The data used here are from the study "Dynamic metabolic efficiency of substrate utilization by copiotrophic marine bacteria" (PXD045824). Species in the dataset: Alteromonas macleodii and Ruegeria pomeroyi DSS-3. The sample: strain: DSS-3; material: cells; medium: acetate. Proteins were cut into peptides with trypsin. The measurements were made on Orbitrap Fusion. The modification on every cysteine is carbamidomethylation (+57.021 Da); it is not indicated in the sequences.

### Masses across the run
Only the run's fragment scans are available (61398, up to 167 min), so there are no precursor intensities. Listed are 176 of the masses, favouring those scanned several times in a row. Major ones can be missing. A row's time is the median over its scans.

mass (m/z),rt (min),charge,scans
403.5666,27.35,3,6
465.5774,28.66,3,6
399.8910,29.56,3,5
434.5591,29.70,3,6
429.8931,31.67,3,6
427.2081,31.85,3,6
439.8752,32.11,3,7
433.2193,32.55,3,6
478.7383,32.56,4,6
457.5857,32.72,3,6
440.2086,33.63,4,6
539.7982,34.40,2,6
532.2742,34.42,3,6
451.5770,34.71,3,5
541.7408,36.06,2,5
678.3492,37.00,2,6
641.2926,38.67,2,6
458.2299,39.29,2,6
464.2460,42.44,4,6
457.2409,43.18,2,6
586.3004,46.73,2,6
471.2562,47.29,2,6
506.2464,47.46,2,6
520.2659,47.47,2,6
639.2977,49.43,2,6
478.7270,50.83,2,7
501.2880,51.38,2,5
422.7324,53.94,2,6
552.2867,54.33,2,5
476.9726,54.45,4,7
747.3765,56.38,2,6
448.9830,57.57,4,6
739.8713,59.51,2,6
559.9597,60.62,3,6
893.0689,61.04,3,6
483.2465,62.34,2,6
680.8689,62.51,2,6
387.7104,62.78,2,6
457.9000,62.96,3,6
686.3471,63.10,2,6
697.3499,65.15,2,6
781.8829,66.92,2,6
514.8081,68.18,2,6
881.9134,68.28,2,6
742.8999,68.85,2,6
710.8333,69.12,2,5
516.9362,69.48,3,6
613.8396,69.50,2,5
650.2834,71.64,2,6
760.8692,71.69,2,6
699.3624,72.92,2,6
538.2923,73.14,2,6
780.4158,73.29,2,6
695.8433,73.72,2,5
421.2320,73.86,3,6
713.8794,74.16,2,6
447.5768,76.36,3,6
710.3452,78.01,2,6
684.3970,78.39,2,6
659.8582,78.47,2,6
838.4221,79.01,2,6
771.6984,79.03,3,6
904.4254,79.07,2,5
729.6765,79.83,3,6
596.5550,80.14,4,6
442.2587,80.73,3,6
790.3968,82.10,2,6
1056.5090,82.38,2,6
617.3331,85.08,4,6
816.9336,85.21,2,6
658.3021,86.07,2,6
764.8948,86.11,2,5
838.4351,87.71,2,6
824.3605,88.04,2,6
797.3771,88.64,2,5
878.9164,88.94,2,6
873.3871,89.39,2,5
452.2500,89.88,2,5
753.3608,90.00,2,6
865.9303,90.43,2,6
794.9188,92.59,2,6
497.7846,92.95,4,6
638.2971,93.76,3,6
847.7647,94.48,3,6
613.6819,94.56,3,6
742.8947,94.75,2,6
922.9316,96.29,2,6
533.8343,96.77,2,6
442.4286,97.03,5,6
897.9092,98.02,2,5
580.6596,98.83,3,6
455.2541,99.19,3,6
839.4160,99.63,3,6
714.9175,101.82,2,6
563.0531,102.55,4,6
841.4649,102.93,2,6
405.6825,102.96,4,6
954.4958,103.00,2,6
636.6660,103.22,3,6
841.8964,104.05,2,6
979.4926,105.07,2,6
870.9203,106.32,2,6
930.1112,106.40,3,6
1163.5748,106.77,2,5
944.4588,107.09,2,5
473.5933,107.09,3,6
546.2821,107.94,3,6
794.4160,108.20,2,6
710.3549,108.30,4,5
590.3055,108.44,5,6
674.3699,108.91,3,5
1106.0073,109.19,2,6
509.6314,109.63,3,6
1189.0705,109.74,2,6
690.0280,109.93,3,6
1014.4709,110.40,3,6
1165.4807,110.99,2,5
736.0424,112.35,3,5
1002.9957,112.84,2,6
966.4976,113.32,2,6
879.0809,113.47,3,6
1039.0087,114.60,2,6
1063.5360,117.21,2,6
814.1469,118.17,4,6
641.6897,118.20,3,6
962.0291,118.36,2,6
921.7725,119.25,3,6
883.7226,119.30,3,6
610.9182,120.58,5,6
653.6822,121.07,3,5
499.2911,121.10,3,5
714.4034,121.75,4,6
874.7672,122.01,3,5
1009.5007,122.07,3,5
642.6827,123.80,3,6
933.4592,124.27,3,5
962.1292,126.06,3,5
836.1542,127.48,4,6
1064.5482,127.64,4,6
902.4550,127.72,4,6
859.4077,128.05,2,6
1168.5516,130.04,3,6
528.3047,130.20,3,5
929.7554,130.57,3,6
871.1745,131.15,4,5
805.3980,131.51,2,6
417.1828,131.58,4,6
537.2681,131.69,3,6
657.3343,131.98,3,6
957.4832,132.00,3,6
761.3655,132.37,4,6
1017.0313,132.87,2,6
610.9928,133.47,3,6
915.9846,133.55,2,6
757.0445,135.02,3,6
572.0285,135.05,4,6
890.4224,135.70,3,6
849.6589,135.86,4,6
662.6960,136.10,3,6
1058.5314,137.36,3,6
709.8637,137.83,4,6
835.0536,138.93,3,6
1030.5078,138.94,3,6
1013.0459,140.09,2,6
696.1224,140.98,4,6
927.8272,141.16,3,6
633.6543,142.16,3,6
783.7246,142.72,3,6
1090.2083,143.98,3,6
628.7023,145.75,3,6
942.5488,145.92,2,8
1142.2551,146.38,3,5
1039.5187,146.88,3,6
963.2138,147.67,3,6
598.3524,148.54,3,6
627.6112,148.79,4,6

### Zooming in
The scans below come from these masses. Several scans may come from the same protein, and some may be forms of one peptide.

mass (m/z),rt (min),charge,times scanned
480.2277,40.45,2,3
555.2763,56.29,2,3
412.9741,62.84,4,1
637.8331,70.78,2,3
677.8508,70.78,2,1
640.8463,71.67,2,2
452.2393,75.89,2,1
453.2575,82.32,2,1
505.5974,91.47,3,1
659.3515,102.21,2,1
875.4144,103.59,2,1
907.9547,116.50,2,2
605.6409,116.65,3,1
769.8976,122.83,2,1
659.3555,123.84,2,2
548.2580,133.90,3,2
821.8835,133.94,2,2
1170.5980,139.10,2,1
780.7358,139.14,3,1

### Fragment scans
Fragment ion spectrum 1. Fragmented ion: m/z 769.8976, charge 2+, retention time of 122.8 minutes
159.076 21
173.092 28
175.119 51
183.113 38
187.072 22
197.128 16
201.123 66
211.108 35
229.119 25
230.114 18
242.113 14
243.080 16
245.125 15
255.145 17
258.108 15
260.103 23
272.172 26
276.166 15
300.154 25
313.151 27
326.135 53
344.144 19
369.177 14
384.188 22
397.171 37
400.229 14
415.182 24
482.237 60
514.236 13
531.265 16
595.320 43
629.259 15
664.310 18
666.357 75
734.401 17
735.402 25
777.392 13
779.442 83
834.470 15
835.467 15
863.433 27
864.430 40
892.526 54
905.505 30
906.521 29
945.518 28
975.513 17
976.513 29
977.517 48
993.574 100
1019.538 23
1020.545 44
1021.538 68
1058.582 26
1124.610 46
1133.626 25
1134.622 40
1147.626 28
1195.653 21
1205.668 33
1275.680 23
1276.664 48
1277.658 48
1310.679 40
Top hit: EVDAMTLLALGYSR
Confidence in the match: confident, 99%
Could also be: none found
Annotated peaks: 159.08 internal DA-CO, 175.12 y1, 187.07 internal DA, 201.12 a2, 211.11 b2-H2O, 229.12 b2, 245.13 y2-NH3, 326.14 b3-H2O, 344.14 b3, 397.17 b4-H2O, 415.18 b4, 482.24 y4, 595.32 y5, 629.26 b6-H2O, 666.36 y6, 779.44 y7, 892.53 y8, 993.57 y9, 1124.61 y10, 1195.65 y11, 1310.68 y12

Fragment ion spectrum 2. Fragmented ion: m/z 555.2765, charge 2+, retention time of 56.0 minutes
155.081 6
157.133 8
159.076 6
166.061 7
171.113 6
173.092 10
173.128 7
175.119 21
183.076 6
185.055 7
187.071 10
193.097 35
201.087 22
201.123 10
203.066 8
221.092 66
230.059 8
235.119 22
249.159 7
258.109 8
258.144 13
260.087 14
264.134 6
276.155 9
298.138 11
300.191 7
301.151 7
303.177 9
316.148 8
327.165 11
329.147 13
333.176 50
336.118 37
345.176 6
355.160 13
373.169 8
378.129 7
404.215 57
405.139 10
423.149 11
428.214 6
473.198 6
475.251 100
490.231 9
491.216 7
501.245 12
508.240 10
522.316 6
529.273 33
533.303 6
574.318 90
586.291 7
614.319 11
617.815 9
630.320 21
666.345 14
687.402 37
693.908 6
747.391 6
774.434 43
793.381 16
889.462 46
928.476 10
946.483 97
Top hit: YGDSLVAAGEK
Confidence in the match: confident, 99%
Could also be: none found
Annotated peaks: 159.08 internal GE-CO, 171.11 internal VA, 173.13 internal SL-CO, 185.06 internal DS-H2O, 187.07 internal GE, 193.10 a2, 201.12 internal SL, 203.07 internal DS, 221.09 b2, 258.11 internal AGE, 258.14 y2-H2O, 260.09 internal GDS, 276.16 y2, 300.19 internal SLV, 316.15 y3-NH3, 329.15 internal AAGE, 333.18 y3, 336.12 b3, 373.17 internal GDSL, 404.22 y4, 405.14 b4-H2O, 423.15 b4, 475.25 y5, 574.32 y6, 687.40 y7, 774.43 y8, 889.46 y9, 928.48 y10-H2O, 946.48 y10

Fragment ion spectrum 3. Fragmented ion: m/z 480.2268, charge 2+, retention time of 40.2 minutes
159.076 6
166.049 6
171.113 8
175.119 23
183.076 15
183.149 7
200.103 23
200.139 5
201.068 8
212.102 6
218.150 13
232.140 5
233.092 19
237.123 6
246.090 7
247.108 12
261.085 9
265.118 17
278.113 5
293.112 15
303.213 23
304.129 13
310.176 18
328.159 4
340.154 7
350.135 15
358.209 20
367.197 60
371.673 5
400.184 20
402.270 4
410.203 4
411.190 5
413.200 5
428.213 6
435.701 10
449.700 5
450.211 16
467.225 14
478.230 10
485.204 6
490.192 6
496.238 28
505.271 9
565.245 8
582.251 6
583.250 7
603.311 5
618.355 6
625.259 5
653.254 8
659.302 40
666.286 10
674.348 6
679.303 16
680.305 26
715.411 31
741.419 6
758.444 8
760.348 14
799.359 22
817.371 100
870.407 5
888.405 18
Top hit: AAGTYEGYK
Confidence in the match: confident, 99%
Could also be: none found
Annotated peaks: 159.08 internal GT, 200.10 b3, 237.12 internal TY-CO, 247.11 internal TY-H2O, 265.12 internal TY, 293.11 internal YE, 310.18 y2, 350.14 internal YEG, 367.20 y3, 371.67 y6-H2O 2+, 400.18 y7-H2O 2+, 435.70 y8-H2O 2+, 478.23 y4-H2O, 496.24 y4, 659.30 y5, 760.35 y6, 799.36 y7-H2O, 817.37 y7, 870.41 y8-H2O, 888.41 y8
Probably mixed in: YNPDYER (2+, m/z 478.71): 175.12 y1, 278.11 b2, 467.23 y3, 490.19 b4, 582.25 y4, 653.25 b5, 679.30 y5

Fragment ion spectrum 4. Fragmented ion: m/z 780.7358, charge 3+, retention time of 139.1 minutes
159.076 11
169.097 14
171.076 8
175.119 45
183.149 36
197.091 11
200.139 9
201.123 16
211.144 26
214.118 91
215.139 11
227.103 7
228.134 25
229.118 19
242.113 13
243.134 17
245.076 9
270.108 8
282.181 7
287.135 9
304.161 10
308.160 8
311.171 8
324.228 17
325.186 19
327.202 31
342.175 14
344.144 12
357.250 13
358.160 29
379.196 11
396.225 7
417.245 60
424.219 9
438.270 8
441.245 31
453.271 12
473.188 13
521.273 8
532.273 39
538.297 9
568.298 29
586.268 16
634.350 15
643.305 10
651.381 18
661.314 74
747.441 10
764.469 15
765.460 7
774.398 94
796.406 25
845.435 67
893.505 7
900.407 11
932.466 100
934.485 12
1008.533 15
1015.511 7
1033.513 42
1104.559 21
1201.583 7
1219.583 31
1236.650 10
Top hit: VNLNPILEDLDATSALEDLER
Confidence in the match: confident, 99%
Could also be: none found
Annotated peaks: 159.08 internal SA, 175.12 y1, 183.15 internal PI-CO, 197.09 b2-NH3, 200.14 internal NL-CO, 201.12 internal DL-CO, 211.14 internal PI, 214.12 b2, 215.14 internal LE-CO, 228.13 internal NL, 229.12 internal DL, 243.13 internal LE, 245.08 internal ED, 287.14 y2-NH3, 304.16 y2, 324.23 internal PIL, 325.19 internal LNP, 327.20 b3, 342.18 internal NLN, 344.14 internal DLD, 358.16 internal LED, 417.25 y3, 424.22 b4-NH3, 438.27 internal LNPI, 441.25 b4, 453.27 internal PILE, 473.19 internal EDLD, 521.27 b5-NH3, 532.27 y4, 538.30 b5, 568.30 internal PILED, 634.35 b6-NH3, 643.31 y5-H2O, 651.38 b6, 661.31 y5, 747.44 b7-NH3, 764.47 b7, 774.40 y6, 845.44 y7, 893.51 b8, 932.47 y8, 1008.53 b9, 1015.51 y9-H2O, 1033.51 y9, 1104.56 y10, 1219.58 y11, 1236.65 b11

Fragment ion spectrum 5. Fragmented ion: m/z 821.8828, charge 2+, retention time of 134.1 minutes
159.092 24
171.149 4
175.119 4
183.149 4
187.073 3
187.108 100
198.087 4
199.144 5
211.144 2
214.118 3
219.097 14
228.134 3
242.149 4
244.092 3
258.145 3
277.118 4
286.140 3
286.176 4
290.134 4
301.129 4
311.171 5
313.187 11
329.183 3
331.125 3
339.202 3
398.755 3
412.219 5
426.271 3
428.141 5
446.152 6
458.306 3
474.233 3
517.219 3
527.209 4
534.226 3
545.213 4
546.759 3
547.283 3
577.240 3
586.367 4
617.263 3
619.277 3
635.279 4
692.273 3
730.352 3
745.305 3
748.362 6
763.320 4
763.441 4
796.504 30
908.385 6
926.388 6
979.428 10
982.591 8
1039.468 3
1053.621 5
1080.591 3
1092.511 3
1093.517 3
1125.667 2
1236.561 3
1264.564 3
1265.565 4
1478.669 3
Top hit: SGGEDVFAYLQSVAAE
Confidence in the match: confident, 99%
Could also be: none found
Annotated peaks: 219.10 y2, 290.13 y3, 331.13 b4, 428.14 b5-H2O, 446.15 b5, 527.21 b6-H2O, 545.21 b6, 745.31 b8-H2O, 763.32 b8, 908.39 b9-H2O, 926.39 b9, 1039.47 b10, 1236.56 b12-H2O, 1478.67 b15-NH3

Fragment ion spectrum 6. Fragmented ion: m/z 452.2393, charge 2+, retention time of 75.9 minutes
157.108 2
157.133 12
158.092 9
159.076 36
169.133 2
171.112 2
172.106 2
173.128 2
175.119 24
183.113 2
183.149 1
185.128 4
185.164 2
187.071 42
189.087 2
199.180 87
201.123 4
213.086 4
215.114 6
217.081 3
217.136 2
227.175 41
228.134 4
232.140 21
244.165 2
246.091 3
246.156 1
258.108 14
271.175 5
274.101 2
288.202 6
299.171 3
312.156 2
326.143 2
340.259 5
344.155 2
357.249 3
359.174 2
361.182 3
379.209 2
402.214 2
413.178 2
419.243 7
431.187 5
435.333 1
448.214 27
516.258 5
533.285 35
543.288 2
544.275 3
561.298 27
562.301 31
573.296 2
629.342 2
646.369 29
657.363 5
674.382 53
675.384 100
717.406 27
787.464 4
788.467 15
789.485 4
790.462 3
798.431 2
Top hit: DAALNMLR
Confidence in the match: confident, 99%
Could also be: none found
Annotated peaks: 157.11 y1-H2O, 158.09 y1-NH3, 159.08 a2, 175.12 y1, 187.07 b2, 258.11 b3, 271.18 y2-NH3, 288.20 y2, 299.17 internal ALN, 359.17 internal LNM, 402.21 y3-NH3, 419.24 y3, 516.26 y4-NH3, 533.29 y4, 629.34 y5-NH3, 646.37 y5, 717.41 y6
Probably mixed in: IILLSEGR (2+, m/z 450.78): 227.18 b2, 232.14 y2, 340.26 b3, 361.18 y3, 448.21 y4, 561.30 y5, 674.38 y6, 787.46 y7

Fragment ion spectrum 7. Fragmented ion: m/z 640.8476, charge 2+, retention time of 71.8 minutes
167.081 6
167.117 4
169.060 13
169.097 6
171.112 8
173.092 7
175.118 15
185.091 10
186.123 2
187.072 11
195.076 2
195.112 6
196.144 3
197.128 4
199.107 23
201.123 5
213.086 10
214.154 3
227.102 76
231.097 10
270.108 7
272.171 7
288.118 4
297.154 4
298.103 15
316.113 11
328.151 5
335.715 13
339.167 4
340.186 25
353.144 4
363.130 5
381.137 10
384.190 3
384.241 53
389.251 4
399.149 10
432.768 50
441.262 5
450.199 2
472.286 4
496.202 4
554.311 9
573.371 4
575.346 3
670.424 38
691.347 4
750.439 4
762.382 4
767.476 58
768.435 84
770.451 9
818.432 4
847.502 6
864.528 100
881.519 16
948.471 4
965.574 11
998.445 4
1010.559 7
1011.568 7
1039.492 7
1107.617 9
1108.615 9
Top hit: EGETPPPALTIR
Confidence in the match: confident, 99%
Could also be: none found
Annotated peaks: 167.12 internal PP-CO, 169.06 b2-H2O, 169.10 internal PA, 171.11 internal TP-CO, 175.12 y1, 187.07 b2, 195.11 internal PP, 199.11 internal TP, 213.09 internal ET-H2O, 231.10 internal ET, 288.12 a3, 298.10 b3-H2O, 316.11 b3, 328.15 internal ETP, 335.72 y6 2+, 384.24 y7 2+, 389.25 y3, 399.15 b4-H2O, 432.77 y8 2+, 496.20 b5-H2O, 573.37 y5, 670.42 y6, 767.48 y7, 847.50 y8-NH3, 864.53 y8, 965.57 y9
Probably mixed in: TAPELPAQSLPR (2+, m/z 640.35): 173.09 b2, 272.17 y2, 472.29 y4, 768.44 y7, 881.52 y8, 1010.56 y9, 1107.62 y10

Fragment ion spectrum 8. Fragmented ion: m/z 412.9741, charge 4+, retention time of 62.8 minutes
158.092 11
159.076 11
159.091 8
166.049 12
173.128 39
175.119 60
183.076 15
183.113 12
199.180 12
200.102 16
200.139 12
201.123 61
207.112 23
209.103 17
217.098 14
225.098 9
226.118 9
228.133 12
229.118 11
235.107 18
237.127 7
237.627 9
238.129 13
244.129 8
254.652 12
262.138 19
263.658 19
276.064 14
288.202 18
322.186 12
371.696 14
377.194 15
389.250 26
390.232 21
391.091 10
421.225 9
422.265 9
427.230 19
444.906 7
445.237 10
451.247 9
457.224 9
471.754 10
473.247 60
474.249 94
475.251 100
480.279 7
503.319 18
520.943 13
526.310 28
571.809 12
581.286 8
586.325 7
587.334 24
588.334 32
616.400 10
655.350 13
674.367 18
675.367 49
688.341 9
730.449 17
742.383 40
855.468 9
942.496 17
Top hit: AQVAHSLSISEHTLR
Confidence in the match: confident, 99%
Could also be: none found
Annotated peaks: 158.09 y1-NH3, 175.12 y1, 183.08 b2-NH3, 200.10 b2, 254.65 y4-H2O 2+, 263.66 y4 2+, 288.20 y2, 371.70 y6 2+, 389.25 y3, 427.23 y11 3+, 471.75 y8 2+, 526.31 y4, 571.81 y10 2+, 655.35 y5, 742.38 y6, 855.47 y7, 942.50 y8
Probably mixed in: DCDINLIKDK (3+, m/z 411.88): 262.14 y2, 276.06 b2, 390.23 y3, 391.09 b3, 503.32 y4, 616.40 y5, 730.45 y6

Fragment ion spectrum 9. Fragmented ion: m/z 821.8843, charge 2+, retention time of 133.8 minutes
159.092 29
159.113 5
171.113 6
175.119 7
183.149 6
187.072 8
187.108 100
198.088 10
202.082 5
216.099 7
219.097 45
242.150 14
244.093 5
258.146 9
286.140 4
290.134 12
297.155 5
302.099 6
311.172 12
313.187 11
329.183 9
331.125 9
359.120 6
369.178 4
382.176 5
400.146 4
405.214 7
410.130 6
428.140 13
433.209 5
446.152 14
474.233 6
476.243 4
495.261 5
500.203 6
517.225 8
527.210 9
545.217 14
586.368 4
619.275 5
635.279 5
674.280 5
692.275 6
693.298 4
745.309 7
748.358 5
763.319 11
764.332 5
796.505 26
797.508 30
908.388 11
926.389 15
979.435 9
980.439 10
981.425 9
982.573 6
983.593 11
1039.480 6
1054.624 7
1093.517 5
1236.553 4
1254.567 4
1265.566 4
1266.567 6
The same precursor as scan 5 and at about the same time. Shared peaks include scan 5's b4, b5, b6, b8, b9, b10, y2 and y3.
Top hit: SGGEDVFAYLQSVAAE
Confidence in the match: confident, 99%
Could also be: none found
Annotated peaks: 202.08 b3, 219.10 y2, 242.15 internal VAA, 244.09 internal GGE, 258.15 internal SVA, 290.13 y3, 302.10 internal GED, 311.17 internal LQS-H2O, 329.18 internal LQS, 331.13 b4, 359.12 internal GGED, 382.18 internal FAY, 405.21 internal YLQ, 428.14 b5-H2O, 433.21 internal DVFA, 446.15 b5, 476.24 y5, 495.26 internal FAYL, 517.23 a6, 527.21 b6-H2O, 545.22 b6, 674.28 b7-H2O, 745.31 b8-H2O, 763.32 b8, 908.39 b9-H2O, 926.39 b9, 1039.48 b10, 1236.55 b12-H2O, 1254.57 b12

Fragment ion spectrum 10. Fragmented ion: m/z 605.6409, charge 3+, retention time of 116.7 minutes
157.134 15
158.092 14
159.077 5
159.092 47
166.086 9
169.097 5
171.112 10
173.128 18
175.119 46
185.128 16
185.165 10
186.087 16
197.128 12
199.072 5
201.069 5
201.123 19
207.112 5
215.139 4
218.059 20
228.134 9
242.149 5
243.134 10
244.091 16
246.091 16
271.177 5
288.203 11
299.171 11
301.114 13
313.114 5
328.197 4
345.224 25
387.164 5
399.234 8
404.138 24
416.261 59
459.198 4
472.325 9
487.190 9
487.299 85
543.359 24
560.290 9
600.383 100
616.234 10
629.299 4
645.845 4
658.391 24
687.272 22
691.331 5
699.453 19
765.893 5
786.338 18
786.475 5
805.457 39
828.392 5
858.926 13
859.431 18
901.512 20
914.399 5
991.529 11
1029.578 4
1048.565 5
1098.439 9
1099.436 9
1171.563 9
Top hit: AGGDWEAVQDSVLAAGLR
Confidence in the match: confident, 99%
Could also be: none found
Annotated peaks: 157.13 internal LA-CO, 158.09 a3, 159.09 Imm-W, 171.11 internal AV, 175.12 y1, 185.13 internal LA, 186.09 b3, 228.13 internal VQ, 242.15 internal AGL, 244.09 internal QD, 271.18 y2-NH3, 288.20 y2, 299.17 internal AVQ, 301.11 b4, 328.20 y3-NH3, 345.22 y3, 387.16 internal WEA, 399.23 y4-NH3, 416.26 y4, 459.20 a5, 487.19 b5, 487.30 y5, 600.38 y6, 616.23 b6, 687.27 b7, 699.45 y7, 786.34 b8, 901.51 y9, 914.40 b9, 1098.44 b11-H2O, 1099.44 b11-NH3
Probably mixed in: CGWFDAALLR (2+, m/z 604.80): 218.06 b2, 404.14 b3, 472.33 y4, 543.36 y5, 658.39 y6, 805.46 y7, 991.53 y8

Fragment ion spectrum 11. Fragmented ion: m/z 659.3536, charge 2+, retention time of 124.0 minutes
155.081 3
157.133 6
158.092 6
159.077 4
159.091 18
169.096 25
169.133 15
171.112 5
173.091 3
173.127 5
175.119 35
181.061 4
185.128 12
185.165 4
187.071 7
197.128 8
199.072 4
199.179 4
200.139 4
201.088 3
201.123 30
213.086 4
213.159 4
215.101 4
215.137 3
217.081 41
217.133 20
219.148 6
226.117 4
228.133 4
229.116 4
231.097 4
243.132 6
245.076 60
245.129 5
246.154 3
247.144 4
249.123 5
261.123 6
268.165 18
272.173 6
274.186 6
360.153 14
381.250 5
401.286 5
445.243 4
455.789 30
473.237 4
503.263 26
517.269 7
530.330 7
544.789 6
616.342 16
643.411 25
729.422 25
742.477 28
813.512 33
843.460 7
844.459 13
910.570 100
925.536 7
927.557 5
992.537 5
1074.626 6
Top hit: DEYPAVLEILR
Confidence in the match: confident, 99%
Could also be: none found
Annotated peaks: 158.09 y1-NH3, 169.10 internal PA, 171.11 internal AV, 175.12 y1, 185.17 internal VL-CO, 213.16 internal VL, 215.14 internal LE-CO, 217.08 a2, 243.13 internal LE, 245.08 b2, 261.12 internal YP, 268.17 internal PAV, 381.25 internal PAVL, 401.29 y3, 455.79 y8 2+, 530.33 y4, 643.41 y5, 742.48 y6, 813.51 y7, 910.57 y8

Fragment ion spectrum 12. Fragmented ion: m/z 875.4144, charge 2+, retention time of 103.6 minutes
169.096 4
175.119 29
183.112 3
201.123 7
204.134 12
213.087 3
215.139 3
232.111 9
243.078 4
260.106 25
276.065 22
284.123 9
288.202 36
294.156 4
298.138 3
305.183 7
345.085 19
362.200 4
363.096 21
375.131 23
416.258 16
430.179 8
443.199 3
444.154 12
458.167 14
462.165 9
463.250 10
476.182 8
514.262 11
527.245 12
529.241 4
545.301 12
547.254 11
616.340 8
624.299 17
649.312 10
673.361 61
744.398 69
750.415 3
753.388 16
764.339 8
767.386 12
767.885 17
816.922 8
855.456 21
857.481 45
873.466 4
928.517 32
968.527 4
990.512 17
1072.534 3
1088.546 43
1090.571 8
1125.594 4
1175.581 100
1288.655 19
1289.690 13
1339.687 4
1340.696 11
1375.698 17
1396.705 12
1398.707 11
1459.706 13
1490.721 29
Top hit: VCDSLSCALAGAEQLR
Confidence in the match: confident, 99%
Could also be: none found
Annotated peaks: 175.12 y1, 183.11 internal SL-H2O, 201.12 internal SL, 232.11 a2, 260.11 b2, 276.07 internal CD, 288.20 y2, 345.09 internal CDS-H2O, 363.10 internal CDS, 375.13 b3, 416.26 y3, 444.15 b4-H2O, 462.17 b4, 476.18 internal CDSL, 545.30 y4, 616.34 y5, 673.36 y6, 744.40 y7, 857.48 y8, 928.52 y9, 1088.55 y10, 1175.58 y11, 1288.66 y12, 1375.70 y13, 1490.72 y14
Probably mixed in: LREDILDLGQADGHVLIDGETGTGK (3+, m/z 874.78): 204.13 y2, 305.18 y3, 362.20 y4, 463.25 y5, 514.26 b4, 649.31 y7, 764.34 y8, 855.46 b7, 990.51 y10, 1339.69 b12, 1396.71 b13

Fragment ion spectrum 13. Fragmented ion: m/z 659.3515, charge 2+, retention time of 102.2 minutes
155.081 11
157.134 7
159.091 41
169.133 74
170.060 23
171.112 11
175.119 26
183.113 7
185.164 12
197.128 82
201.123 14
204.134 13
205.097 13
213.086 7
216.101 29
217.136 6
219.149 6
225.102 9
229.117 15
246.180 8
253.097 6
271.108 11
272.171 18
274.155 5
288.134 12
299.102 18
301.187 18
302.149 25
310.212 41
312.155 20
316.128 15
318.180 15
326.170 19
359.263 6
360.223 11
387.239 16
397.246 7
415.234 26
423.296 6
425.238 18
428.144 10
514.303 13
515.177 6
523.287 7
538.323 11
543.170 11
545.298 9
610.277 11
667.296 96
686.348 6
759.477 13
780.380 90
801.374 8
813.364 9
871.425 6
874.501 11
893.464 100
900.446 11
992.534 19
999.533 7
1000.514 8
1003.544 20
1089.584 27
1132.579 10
Top hit: IDPVILGCFQR
Confidence in the match: confident, 99%
Could also be: none found
Annotated peaks: 175.12 y1, 201.12 a2, 229.12 b2, 310.21 internal PVI, 312.16 internal DPV, 326.17 b3, 397.25 a4, 423.30 internal PVIL, 425.24 b4, 538.32 b5, 545.30 y9 2+, 610.28 y4, 667.30 y5, 780.38 y6, 893.46 y7, 992.53 y8, 1089.58 y9

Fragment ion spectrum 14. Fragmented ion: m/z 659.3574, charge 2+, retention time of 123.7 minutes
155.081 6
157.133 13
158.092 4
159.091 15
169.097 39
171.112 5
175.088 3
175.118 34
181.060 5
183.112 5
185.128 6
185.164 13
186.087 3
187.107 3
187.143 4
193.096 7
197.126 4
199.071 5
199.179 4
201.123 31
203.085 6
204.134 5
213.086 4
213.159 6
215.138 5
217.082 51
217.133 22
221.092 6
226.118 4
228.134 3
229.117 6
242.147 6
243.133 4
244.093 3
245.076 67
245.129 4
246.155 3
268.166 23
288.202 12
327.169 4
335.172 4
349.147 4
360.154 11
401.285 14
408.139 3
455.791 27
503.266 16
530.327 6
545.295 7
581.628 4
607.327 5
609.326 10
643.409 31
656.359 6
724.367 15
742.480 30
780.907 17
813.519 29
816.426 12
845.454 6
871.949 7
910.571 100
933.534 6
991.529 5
The same precursor as scan 11 and at about the same time. The peaks in common include that scan's y1, y3, y4, y5, y6, y7, y8 and y8 2+.
Top hit: DEYPAVLEILR
Confidence in the match: confident, 99%
Could also be: none found
Annotated peaks: 158.09 y1-NH3, 169.10 internal PA, 171.11 internal AV, 175.12 y1, 185.16 internal VL-CO, 213.16 internal VL, 215.14 internal LE-CO, 217.08 a2, 243.13 internal LE, 245.08 b2, 268.17 internal PAV, 288.20 y2, 401.29 y3, 408.14 b3, 455.79 y8 2+, 530.33 y4, 643.41 y5, 742.48 y6, 813.52 y7, 910.57 y8

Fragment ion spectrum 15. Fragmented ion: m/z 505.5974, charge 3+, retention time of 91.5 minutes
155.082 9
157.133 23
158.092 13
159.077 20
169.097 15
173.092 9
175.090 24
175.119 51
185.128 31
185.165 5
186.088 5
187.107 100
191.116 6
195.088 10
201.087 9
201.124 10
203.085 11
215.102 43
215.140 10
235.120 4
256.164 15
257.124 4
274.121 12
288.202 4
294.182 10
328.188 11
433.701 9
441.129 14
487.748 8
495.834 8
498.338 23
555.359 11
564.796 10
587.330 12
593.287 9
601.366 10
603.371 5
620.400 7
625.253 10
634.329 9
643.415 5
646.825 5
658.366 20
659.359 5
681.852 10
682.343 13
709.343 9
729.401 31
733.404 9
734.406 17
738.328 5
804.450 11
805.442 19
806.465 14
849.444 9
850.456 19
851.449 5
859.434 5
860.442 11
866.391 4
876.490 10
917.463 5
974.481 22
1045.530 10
Top hit: DVIAAAGGMAAGHVFK
Confidence in the match: confident, 99%
Could also be: none found
Annotated peaks: 186.09 internal AGG, 187.11 a2, 215.10 b2, 256.16 internal IAA, 257.12 internal AAGG, 274.12 internal MAA, 294.18 y2, 328.19 b3, 487.75 y10 2+, 587.33 y5, 658.37 y6, 729.40 y7, 860.44 y8, 917.46 y9, 974.48 y10, 1045.53 y11

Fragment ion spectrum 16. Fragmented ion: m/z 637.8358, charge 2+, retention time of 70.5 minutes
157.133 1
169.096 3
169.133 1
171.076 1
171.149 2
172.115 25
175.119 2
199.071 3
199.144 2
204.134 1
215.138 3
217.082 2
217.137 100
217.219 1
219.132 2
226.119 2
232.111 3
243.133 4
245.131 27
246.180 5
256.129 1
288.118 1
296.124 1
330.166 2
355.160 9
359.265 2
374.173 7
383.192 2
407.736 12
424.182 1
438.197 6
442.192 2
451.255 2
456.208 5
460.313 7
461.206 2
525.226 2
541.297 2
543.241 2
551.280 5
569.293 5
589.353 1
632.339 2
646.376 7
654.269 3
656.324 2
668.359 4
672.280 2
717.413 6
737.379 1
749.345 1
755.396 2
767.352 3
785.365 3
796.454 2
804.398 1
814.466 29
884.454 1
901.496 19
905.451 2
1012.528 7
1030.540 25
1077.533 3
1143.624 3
Top hit: MIESPAGETIVK
Confidence in the match: confident, 99%
Could also be: none found
Annotated peaks: 169.10 internal PA, 199.07 internal ES-H2O, 215.14 internal TI, 217.08 internal ES, 217.14 a2, 226.12 internal PAG, 243.13 internal IE, 245.13 b2, 246.18 y2, 256.13 internal SPA, 288.12 internal GET, 330.17 internal IES, 355.16 internal PAGE, 359.27 y3, 374.17 b3, 407.74 y8 2+, 451.26 y9 2+, 456.21 internal PAGET, 460.31 y4, 461.21 b4, 569.29 internal PAGETI, 589.35 y5, 646.38 y6, 717.41 y7, 796.45 y8-H2O, 814.47 y8, 901.50 y9, 1012.53 y10-H2O, 1030.54 y10, 1143.62 y11

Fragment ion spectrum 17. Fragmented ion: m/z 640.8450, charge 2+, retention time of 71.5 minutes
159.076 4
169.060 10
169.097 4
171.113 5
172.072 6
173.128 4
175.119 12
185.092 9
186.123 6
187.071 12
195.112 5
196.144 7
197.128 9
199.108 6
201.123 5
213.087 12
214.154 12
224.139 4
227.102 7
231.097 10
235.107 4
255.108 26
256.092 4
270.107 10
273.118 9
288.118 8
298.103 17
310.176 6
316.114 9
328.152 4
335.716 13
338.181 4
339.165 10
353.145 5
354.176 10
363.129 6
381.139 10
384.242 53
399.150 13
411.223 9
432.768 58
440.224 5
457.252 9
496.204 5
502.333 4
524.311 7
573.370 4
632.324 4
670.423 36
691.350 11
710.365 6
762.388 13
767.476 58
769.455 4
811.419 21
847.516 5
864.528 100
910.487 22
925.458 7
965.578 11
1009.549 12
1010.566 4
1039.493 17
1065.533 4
Same precursor as scan 7 and at about the same time. Recurring here: that scan's y5, y6, y6 2+, y7, y7 2+, y8, y8 2+ and y9.
Top hit: EGETPPPALTIR
Confidence in the match: confident, 99%
Could also be: none found
Annotated peaks: 159.08 a2, 169.06 b2-H2O, 169.10 internal PA, 171.11 internal TP-CO, 175.12 y1, 187.07 b2, 195.11 internal PP, 199.11 internal TP, 213.09 internal ET-H2O, 231.10 internal ET, 288.12 a3, 298.10 b3-H2O, 316.11 b3, 328.15 internal ETP, 335.72 y6 2+, 384.24 y7 2+, 399.15 b4-H2O, 432.77 y8 2+, 496.20 b5-H2O, 502.33 y4, 573.37 y5, 670.42 y6, 767.48 y7, 864.53 y8, 965.58 y9

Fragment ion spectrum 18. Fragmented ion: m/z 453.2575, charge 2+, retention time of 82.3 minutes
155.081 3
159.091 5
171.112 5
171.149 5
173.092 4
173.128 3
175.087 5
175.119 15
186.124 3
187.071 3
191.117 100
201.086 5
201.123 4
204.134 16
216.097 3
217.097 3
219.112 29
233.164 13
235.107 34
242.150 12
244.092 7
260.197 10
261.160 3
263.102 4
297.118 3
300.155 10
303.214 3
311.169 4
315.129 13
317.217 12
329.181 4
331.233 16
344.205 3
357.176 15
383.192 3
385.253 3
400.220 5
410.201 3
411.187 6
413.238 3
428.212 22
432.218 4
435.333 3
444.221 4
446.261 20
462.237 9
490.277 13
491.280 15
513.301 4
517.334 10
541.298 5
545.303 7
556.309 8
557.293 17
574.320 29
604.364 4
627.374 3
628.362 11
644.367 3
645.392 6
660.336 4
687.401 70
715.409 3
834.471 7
Top hit: AFLQDALK
Confidence in the match: confident, 99%
Could also be: none found
Annotated peaks: 187.07 internal DA, 191.12 a2, 216.10 internal QD-CO, 219.11 b2, 233.16 internal FL-CO, 242.15 internal LQ, 244.09 internal QD, 260.20 y2, 261.16 internal FL, 300.16 internal DAL, 315.13 internal QDA, 331.23 y3, 344.21 y6 2+, 357.18 internal LQD, 428.21 internal LQDA, 446.26 y4, 556.31 y5-H2O, 557.29 y5-NH3, 574.32 y5, 687.40 y6, 834.47 y7

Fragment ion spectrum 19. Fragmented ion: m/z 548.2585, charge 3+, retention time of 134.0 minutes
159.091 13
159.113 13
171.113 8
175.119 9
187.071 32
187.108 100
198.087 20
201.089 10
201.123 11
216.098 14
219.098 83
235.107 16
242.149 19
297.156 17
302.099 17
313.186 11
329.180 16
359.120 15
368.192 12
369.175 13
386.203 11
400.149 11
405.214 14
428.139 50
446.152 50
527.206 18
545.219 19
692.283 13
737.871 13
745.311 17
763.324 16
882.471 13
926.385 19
Same neutral mass as scan 9, in a different charge state and at about the same time. The peaks in common include scan 9's b5, b6, b8, b9 and y2.
Top hit: SGGEDVFAYLQSVAAE
Confidence in the match: fairly confident, 90%
Could also be: none found
Annotated peaks: 159.11 internal SV-CO, 171.11 internal VA, 187.07 internal GE, 187.11 internal SV, 198.09 internal QS-H2O, 201.09 y2-H2O, 216.10 internal QS, 219.10 y2, 235.11 internal AY, 242.15 internal LQ, 302.10 internal GED, 329.18 internal LQS, 359.12 internal GGED, 386.20 internal QSVA, 405.21 internal YLQ, 428.14 b5-H2O, 446.15 b5, 527.21 b6-H2O, 545.22 b6, 692.28 b7, 745.31 b8-H2O, 763.32 b8, 926.39 b9

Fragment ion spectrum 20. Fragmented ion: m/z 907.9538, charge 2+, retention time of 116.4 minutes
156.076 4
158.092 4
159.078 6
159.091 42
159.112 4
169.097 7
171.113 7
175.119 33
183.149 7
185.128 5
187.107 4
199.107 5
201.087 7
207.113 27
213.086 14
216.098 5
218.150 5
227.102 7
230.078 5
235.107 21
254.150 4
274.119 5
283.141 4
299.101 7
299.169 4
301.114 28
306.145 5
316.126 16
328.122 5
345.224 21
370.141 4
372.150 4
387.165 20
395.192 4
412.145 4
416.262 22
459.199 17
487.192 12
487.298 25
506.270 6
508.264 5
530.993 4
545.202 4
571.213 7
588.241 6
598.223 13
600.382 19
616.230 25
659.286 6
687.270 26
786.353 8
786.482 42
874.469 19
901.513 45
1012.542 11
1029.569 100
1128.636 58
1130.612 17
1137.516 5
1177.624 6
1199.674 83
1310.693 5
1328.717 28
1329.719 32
Same neutral mass as scan 10, at another charge and at about the same time. Recurring here: scan 10's b6, b7, y1, y3, y4, y5, y6 and y9.
Top hit: AGGDWEAVQDSVLAAGLR
Confidence in the match: confident, 99%
Could also be: none found
Annotated peaks: 158.09 a3, 159.09 Imm-W, 159.11 internal SV-CO, 169.10 internal SV-H2O, 171.11 internal AV, 175.12 y1, 185.13 internal LA, 187.11 internal SV, 201.09 internal EA, 230.08 internal GGD, 299.17 internal AVQ, 301.11 b4, 316.13 internal WE, 345.22 y3, 387.17 internal WEA, 416.26 y4, 459.20 a5, 487.19 b5, 487.30 y5, 588.24 a6, 598.22 b6-H2O, 600.38 y6, 616.23 b6, 687.27 b7, 786.48 y8, 901.51 y9, 1012.54 y10-NH3, 1029.57 y10, 1128.64 y11, 1199.67 y12, 1310.69 y13-H2O, 1328.72 y13, 1329.72 y13 iso1

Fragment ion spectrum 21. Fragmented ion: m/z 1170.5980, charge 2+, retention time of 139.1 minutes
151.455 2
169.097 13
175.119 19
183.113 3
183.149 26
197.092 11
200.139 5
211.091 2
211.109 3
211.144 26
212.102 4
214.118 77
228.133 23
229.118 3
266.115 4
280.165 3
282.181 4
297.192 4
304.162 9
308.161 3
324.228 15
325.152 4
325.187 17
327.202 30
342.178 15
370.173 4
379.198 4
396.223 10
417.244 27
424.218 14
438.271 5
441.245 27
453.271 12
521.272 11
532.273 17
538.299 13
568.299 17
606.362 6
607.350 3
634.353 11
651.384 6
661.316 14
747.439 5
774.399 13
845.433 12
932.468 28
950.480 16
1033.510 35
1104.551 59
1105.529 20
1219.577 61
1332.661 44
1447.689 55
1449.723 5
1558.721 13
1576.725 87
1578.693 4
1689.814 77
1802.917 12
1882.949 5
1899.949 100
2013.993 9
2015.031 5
Same neutral mass as scan 4, at another charge and at about the same time. The peaks in common include that scan's y4, y5, y6, y7, y8, y9, y10 and y11.
Top hit: VNLNPILEDLDATSALEDLER
Confidence in the match: confident, 99%
Could also be: none found
Annotated peaks: 175.12 y1, 183.15 internal PI-CO, 197.09 b2-NH3, 200.14 internal NL-CO, 211.14 internal PI, 212.10 internal NP, 214.12 b2, 228.13 internal NL, 229.12 internal DL, 304.16 y2, 324.23 internal PIL, 325.19 internal LNP, 327.20 b3, 342.18 internal NLN, 417.24 y3, 424.22 b4-NH3, 438.27 internal LNPI, 441.25 b4, 453.27 internal PILE, 521.27 b5-NH3, 532.27 y4, 538.30 b5, 568.30 internal PILED, 634.35 b6-NH3, 651.38 b6, 661.32 y5, 747.44 b7-NH3, 774.40 y6, 845.43 y7, 932.47 y8, 950.48 y17 2+, 1033.51 y9, 1104.55 y10, 1219.58 y11, 1332.66 y12, 1447.69 y13, 1558.72 y14-H2O, 1576.73 y14, 1689.81 y15, 1899.95 y17, 2013.99 y18

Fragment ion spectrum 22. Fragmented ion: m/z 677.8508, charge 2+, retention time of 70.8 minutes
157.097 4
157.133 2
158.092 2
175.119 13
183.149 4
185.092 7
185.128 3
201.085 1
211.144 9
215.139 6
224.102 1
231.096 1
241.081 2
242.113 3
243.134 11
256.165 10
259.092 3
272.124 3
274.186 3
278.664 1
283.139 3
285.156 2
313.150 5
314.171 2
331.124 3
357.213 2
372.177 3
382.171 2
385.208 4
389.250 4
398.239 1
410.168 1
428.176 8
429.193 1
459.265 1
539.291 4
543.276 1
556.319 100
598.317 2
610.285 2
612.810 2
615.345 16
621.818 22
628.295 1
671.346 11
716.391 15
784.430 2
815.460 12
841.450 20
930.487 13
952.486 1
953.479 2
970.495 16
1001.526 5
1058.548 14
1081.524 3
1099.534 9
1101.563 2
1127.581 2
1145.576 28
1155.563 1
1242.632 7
Top hit: AALEEGLDPGQVR
Confidence in the match: confident, 99%
Could also be: none found
Annotated peaks: 157.13 internal AL-CO, 158.09 y1-NH3, 175.12 y1, 185.13 internal AL, 215.14 internal LE-CO, 231.10 internal EE-CO, 241.08 internal EE-H2O, 243.13 internal LE, 256.17 b3, 259.09 internal EE, 274.19 y2, 283.14 internal PGQ, 285.16 internal GQV, 314.17 internal ALE, 357.21 a4, 372.18 internal LEE, 385.21 b4, 459.27 y4, 539.29 y5-NH3, 556.32 y5, 671.35 y6, 784.43 y7, 841.45 y8, 952.49 y9-H2O, 970.50 y9, 1099.53 y10
Probably mixed in: IPSGADVTPETLR (2+, m/z 678.36): 211.14 b2, 389.25 y3, 615.35 y5, 716.39 y6, 815.46 y7, 930.49 y8, 1001.53 y9, 1058.55 y10, 1145.58 y11, 1242.63 y12

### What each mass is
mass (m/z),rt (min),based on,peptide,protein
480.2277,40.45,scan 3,AAGTYEGYK,Cytochrome c family protein (Q5LWT7)
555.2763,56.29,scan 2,YGDSLVAAGEK,Cytochrome c family protein (Q5LWT7)
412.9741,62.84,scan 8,AQVAHSLSISEHTLR,luxR-1
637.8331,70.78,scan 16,MIESPAGETIVK,Cytochrome c family protein (Q5LWT7)
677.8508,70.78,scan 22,AALEEGLDPGQVR,"Formate dehydrogenase, beta subunit (Q5LV69)"
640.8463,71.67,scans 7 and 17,EGETPPPALTIR,"Formate dehydrogenase, beta subunit (Q5LV69)"
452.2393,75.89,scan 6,DAALNMLR,"Formate dehydrogenase, beta subunit (Q5LV69)"
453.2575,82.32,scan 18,AFLQDALK,luxR-1
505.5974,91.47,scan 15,DVIAAAGGMAAGHVFK,"Formate dehydrogenase, beta subunit (Q5LV69)"
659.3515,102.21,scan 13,IDPVILGCFQR,luxR-1
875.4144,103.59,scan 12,VCDSLSCALAGAEQLR,"Formate dehydrogenase, beta subunit (Q5LV69)"
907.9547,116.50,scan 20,AGGDWEAVQDSVLAAGLR,"Formate dehydrogenase, beta subunit (Q5LV69)"
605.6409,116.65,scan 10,AGGDWEAVQDSVLAAGLR,"Formate dehydrogenase, beta subunit (Q5LV69)"
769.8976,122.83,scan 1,EVDAMTLLALGYSR,luxR-1
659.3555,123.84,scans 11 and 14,DEYPAVLEILR,"Formate dehydrogenase, beta subunit (Q5LV69)"
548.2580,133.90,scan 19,SGGEDVFAYLQSVAAE,Cytochrome c family protein (Q5LWT7)
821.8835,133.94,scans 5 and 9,SGGEDVFAYLQSVAAE,Cytochrome c family protein (Q5LWT7)
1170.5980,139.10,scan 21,VNLNPILEDLDATSALEDLER,luxR-1
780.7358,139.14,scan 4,VNLNPILEDLDATSALEDLER,luxR-1

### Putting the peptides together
- Scans 1, 4, 8, 13, 18 and 21: 5 peptides of Autoinducer-binding transcriptional regulator LuxR (luxR-1, Q5LXF5). These scans cover residues 5-25, 72-82, 100-107 and 181-209 of its 239 residues.
- Scans 2, 3, 5, 9, 16 and 19: 4 peptides of Cytochrome c family protein (SPO0130, Q5LWT7). These scans cover residues 38-49, 64-83 and 122-137 of its 137 residues.
- Scans 6, 7, 10, 11, 12, 14, 15, 17, 20 and 22: 7 peptides of Formate dehydrogenase, beta subunit (SPO0833, Q5LV69). These scans cover residues 102-142, 209-226, 298-308, 428-443 and 492-499 of its 567 residues.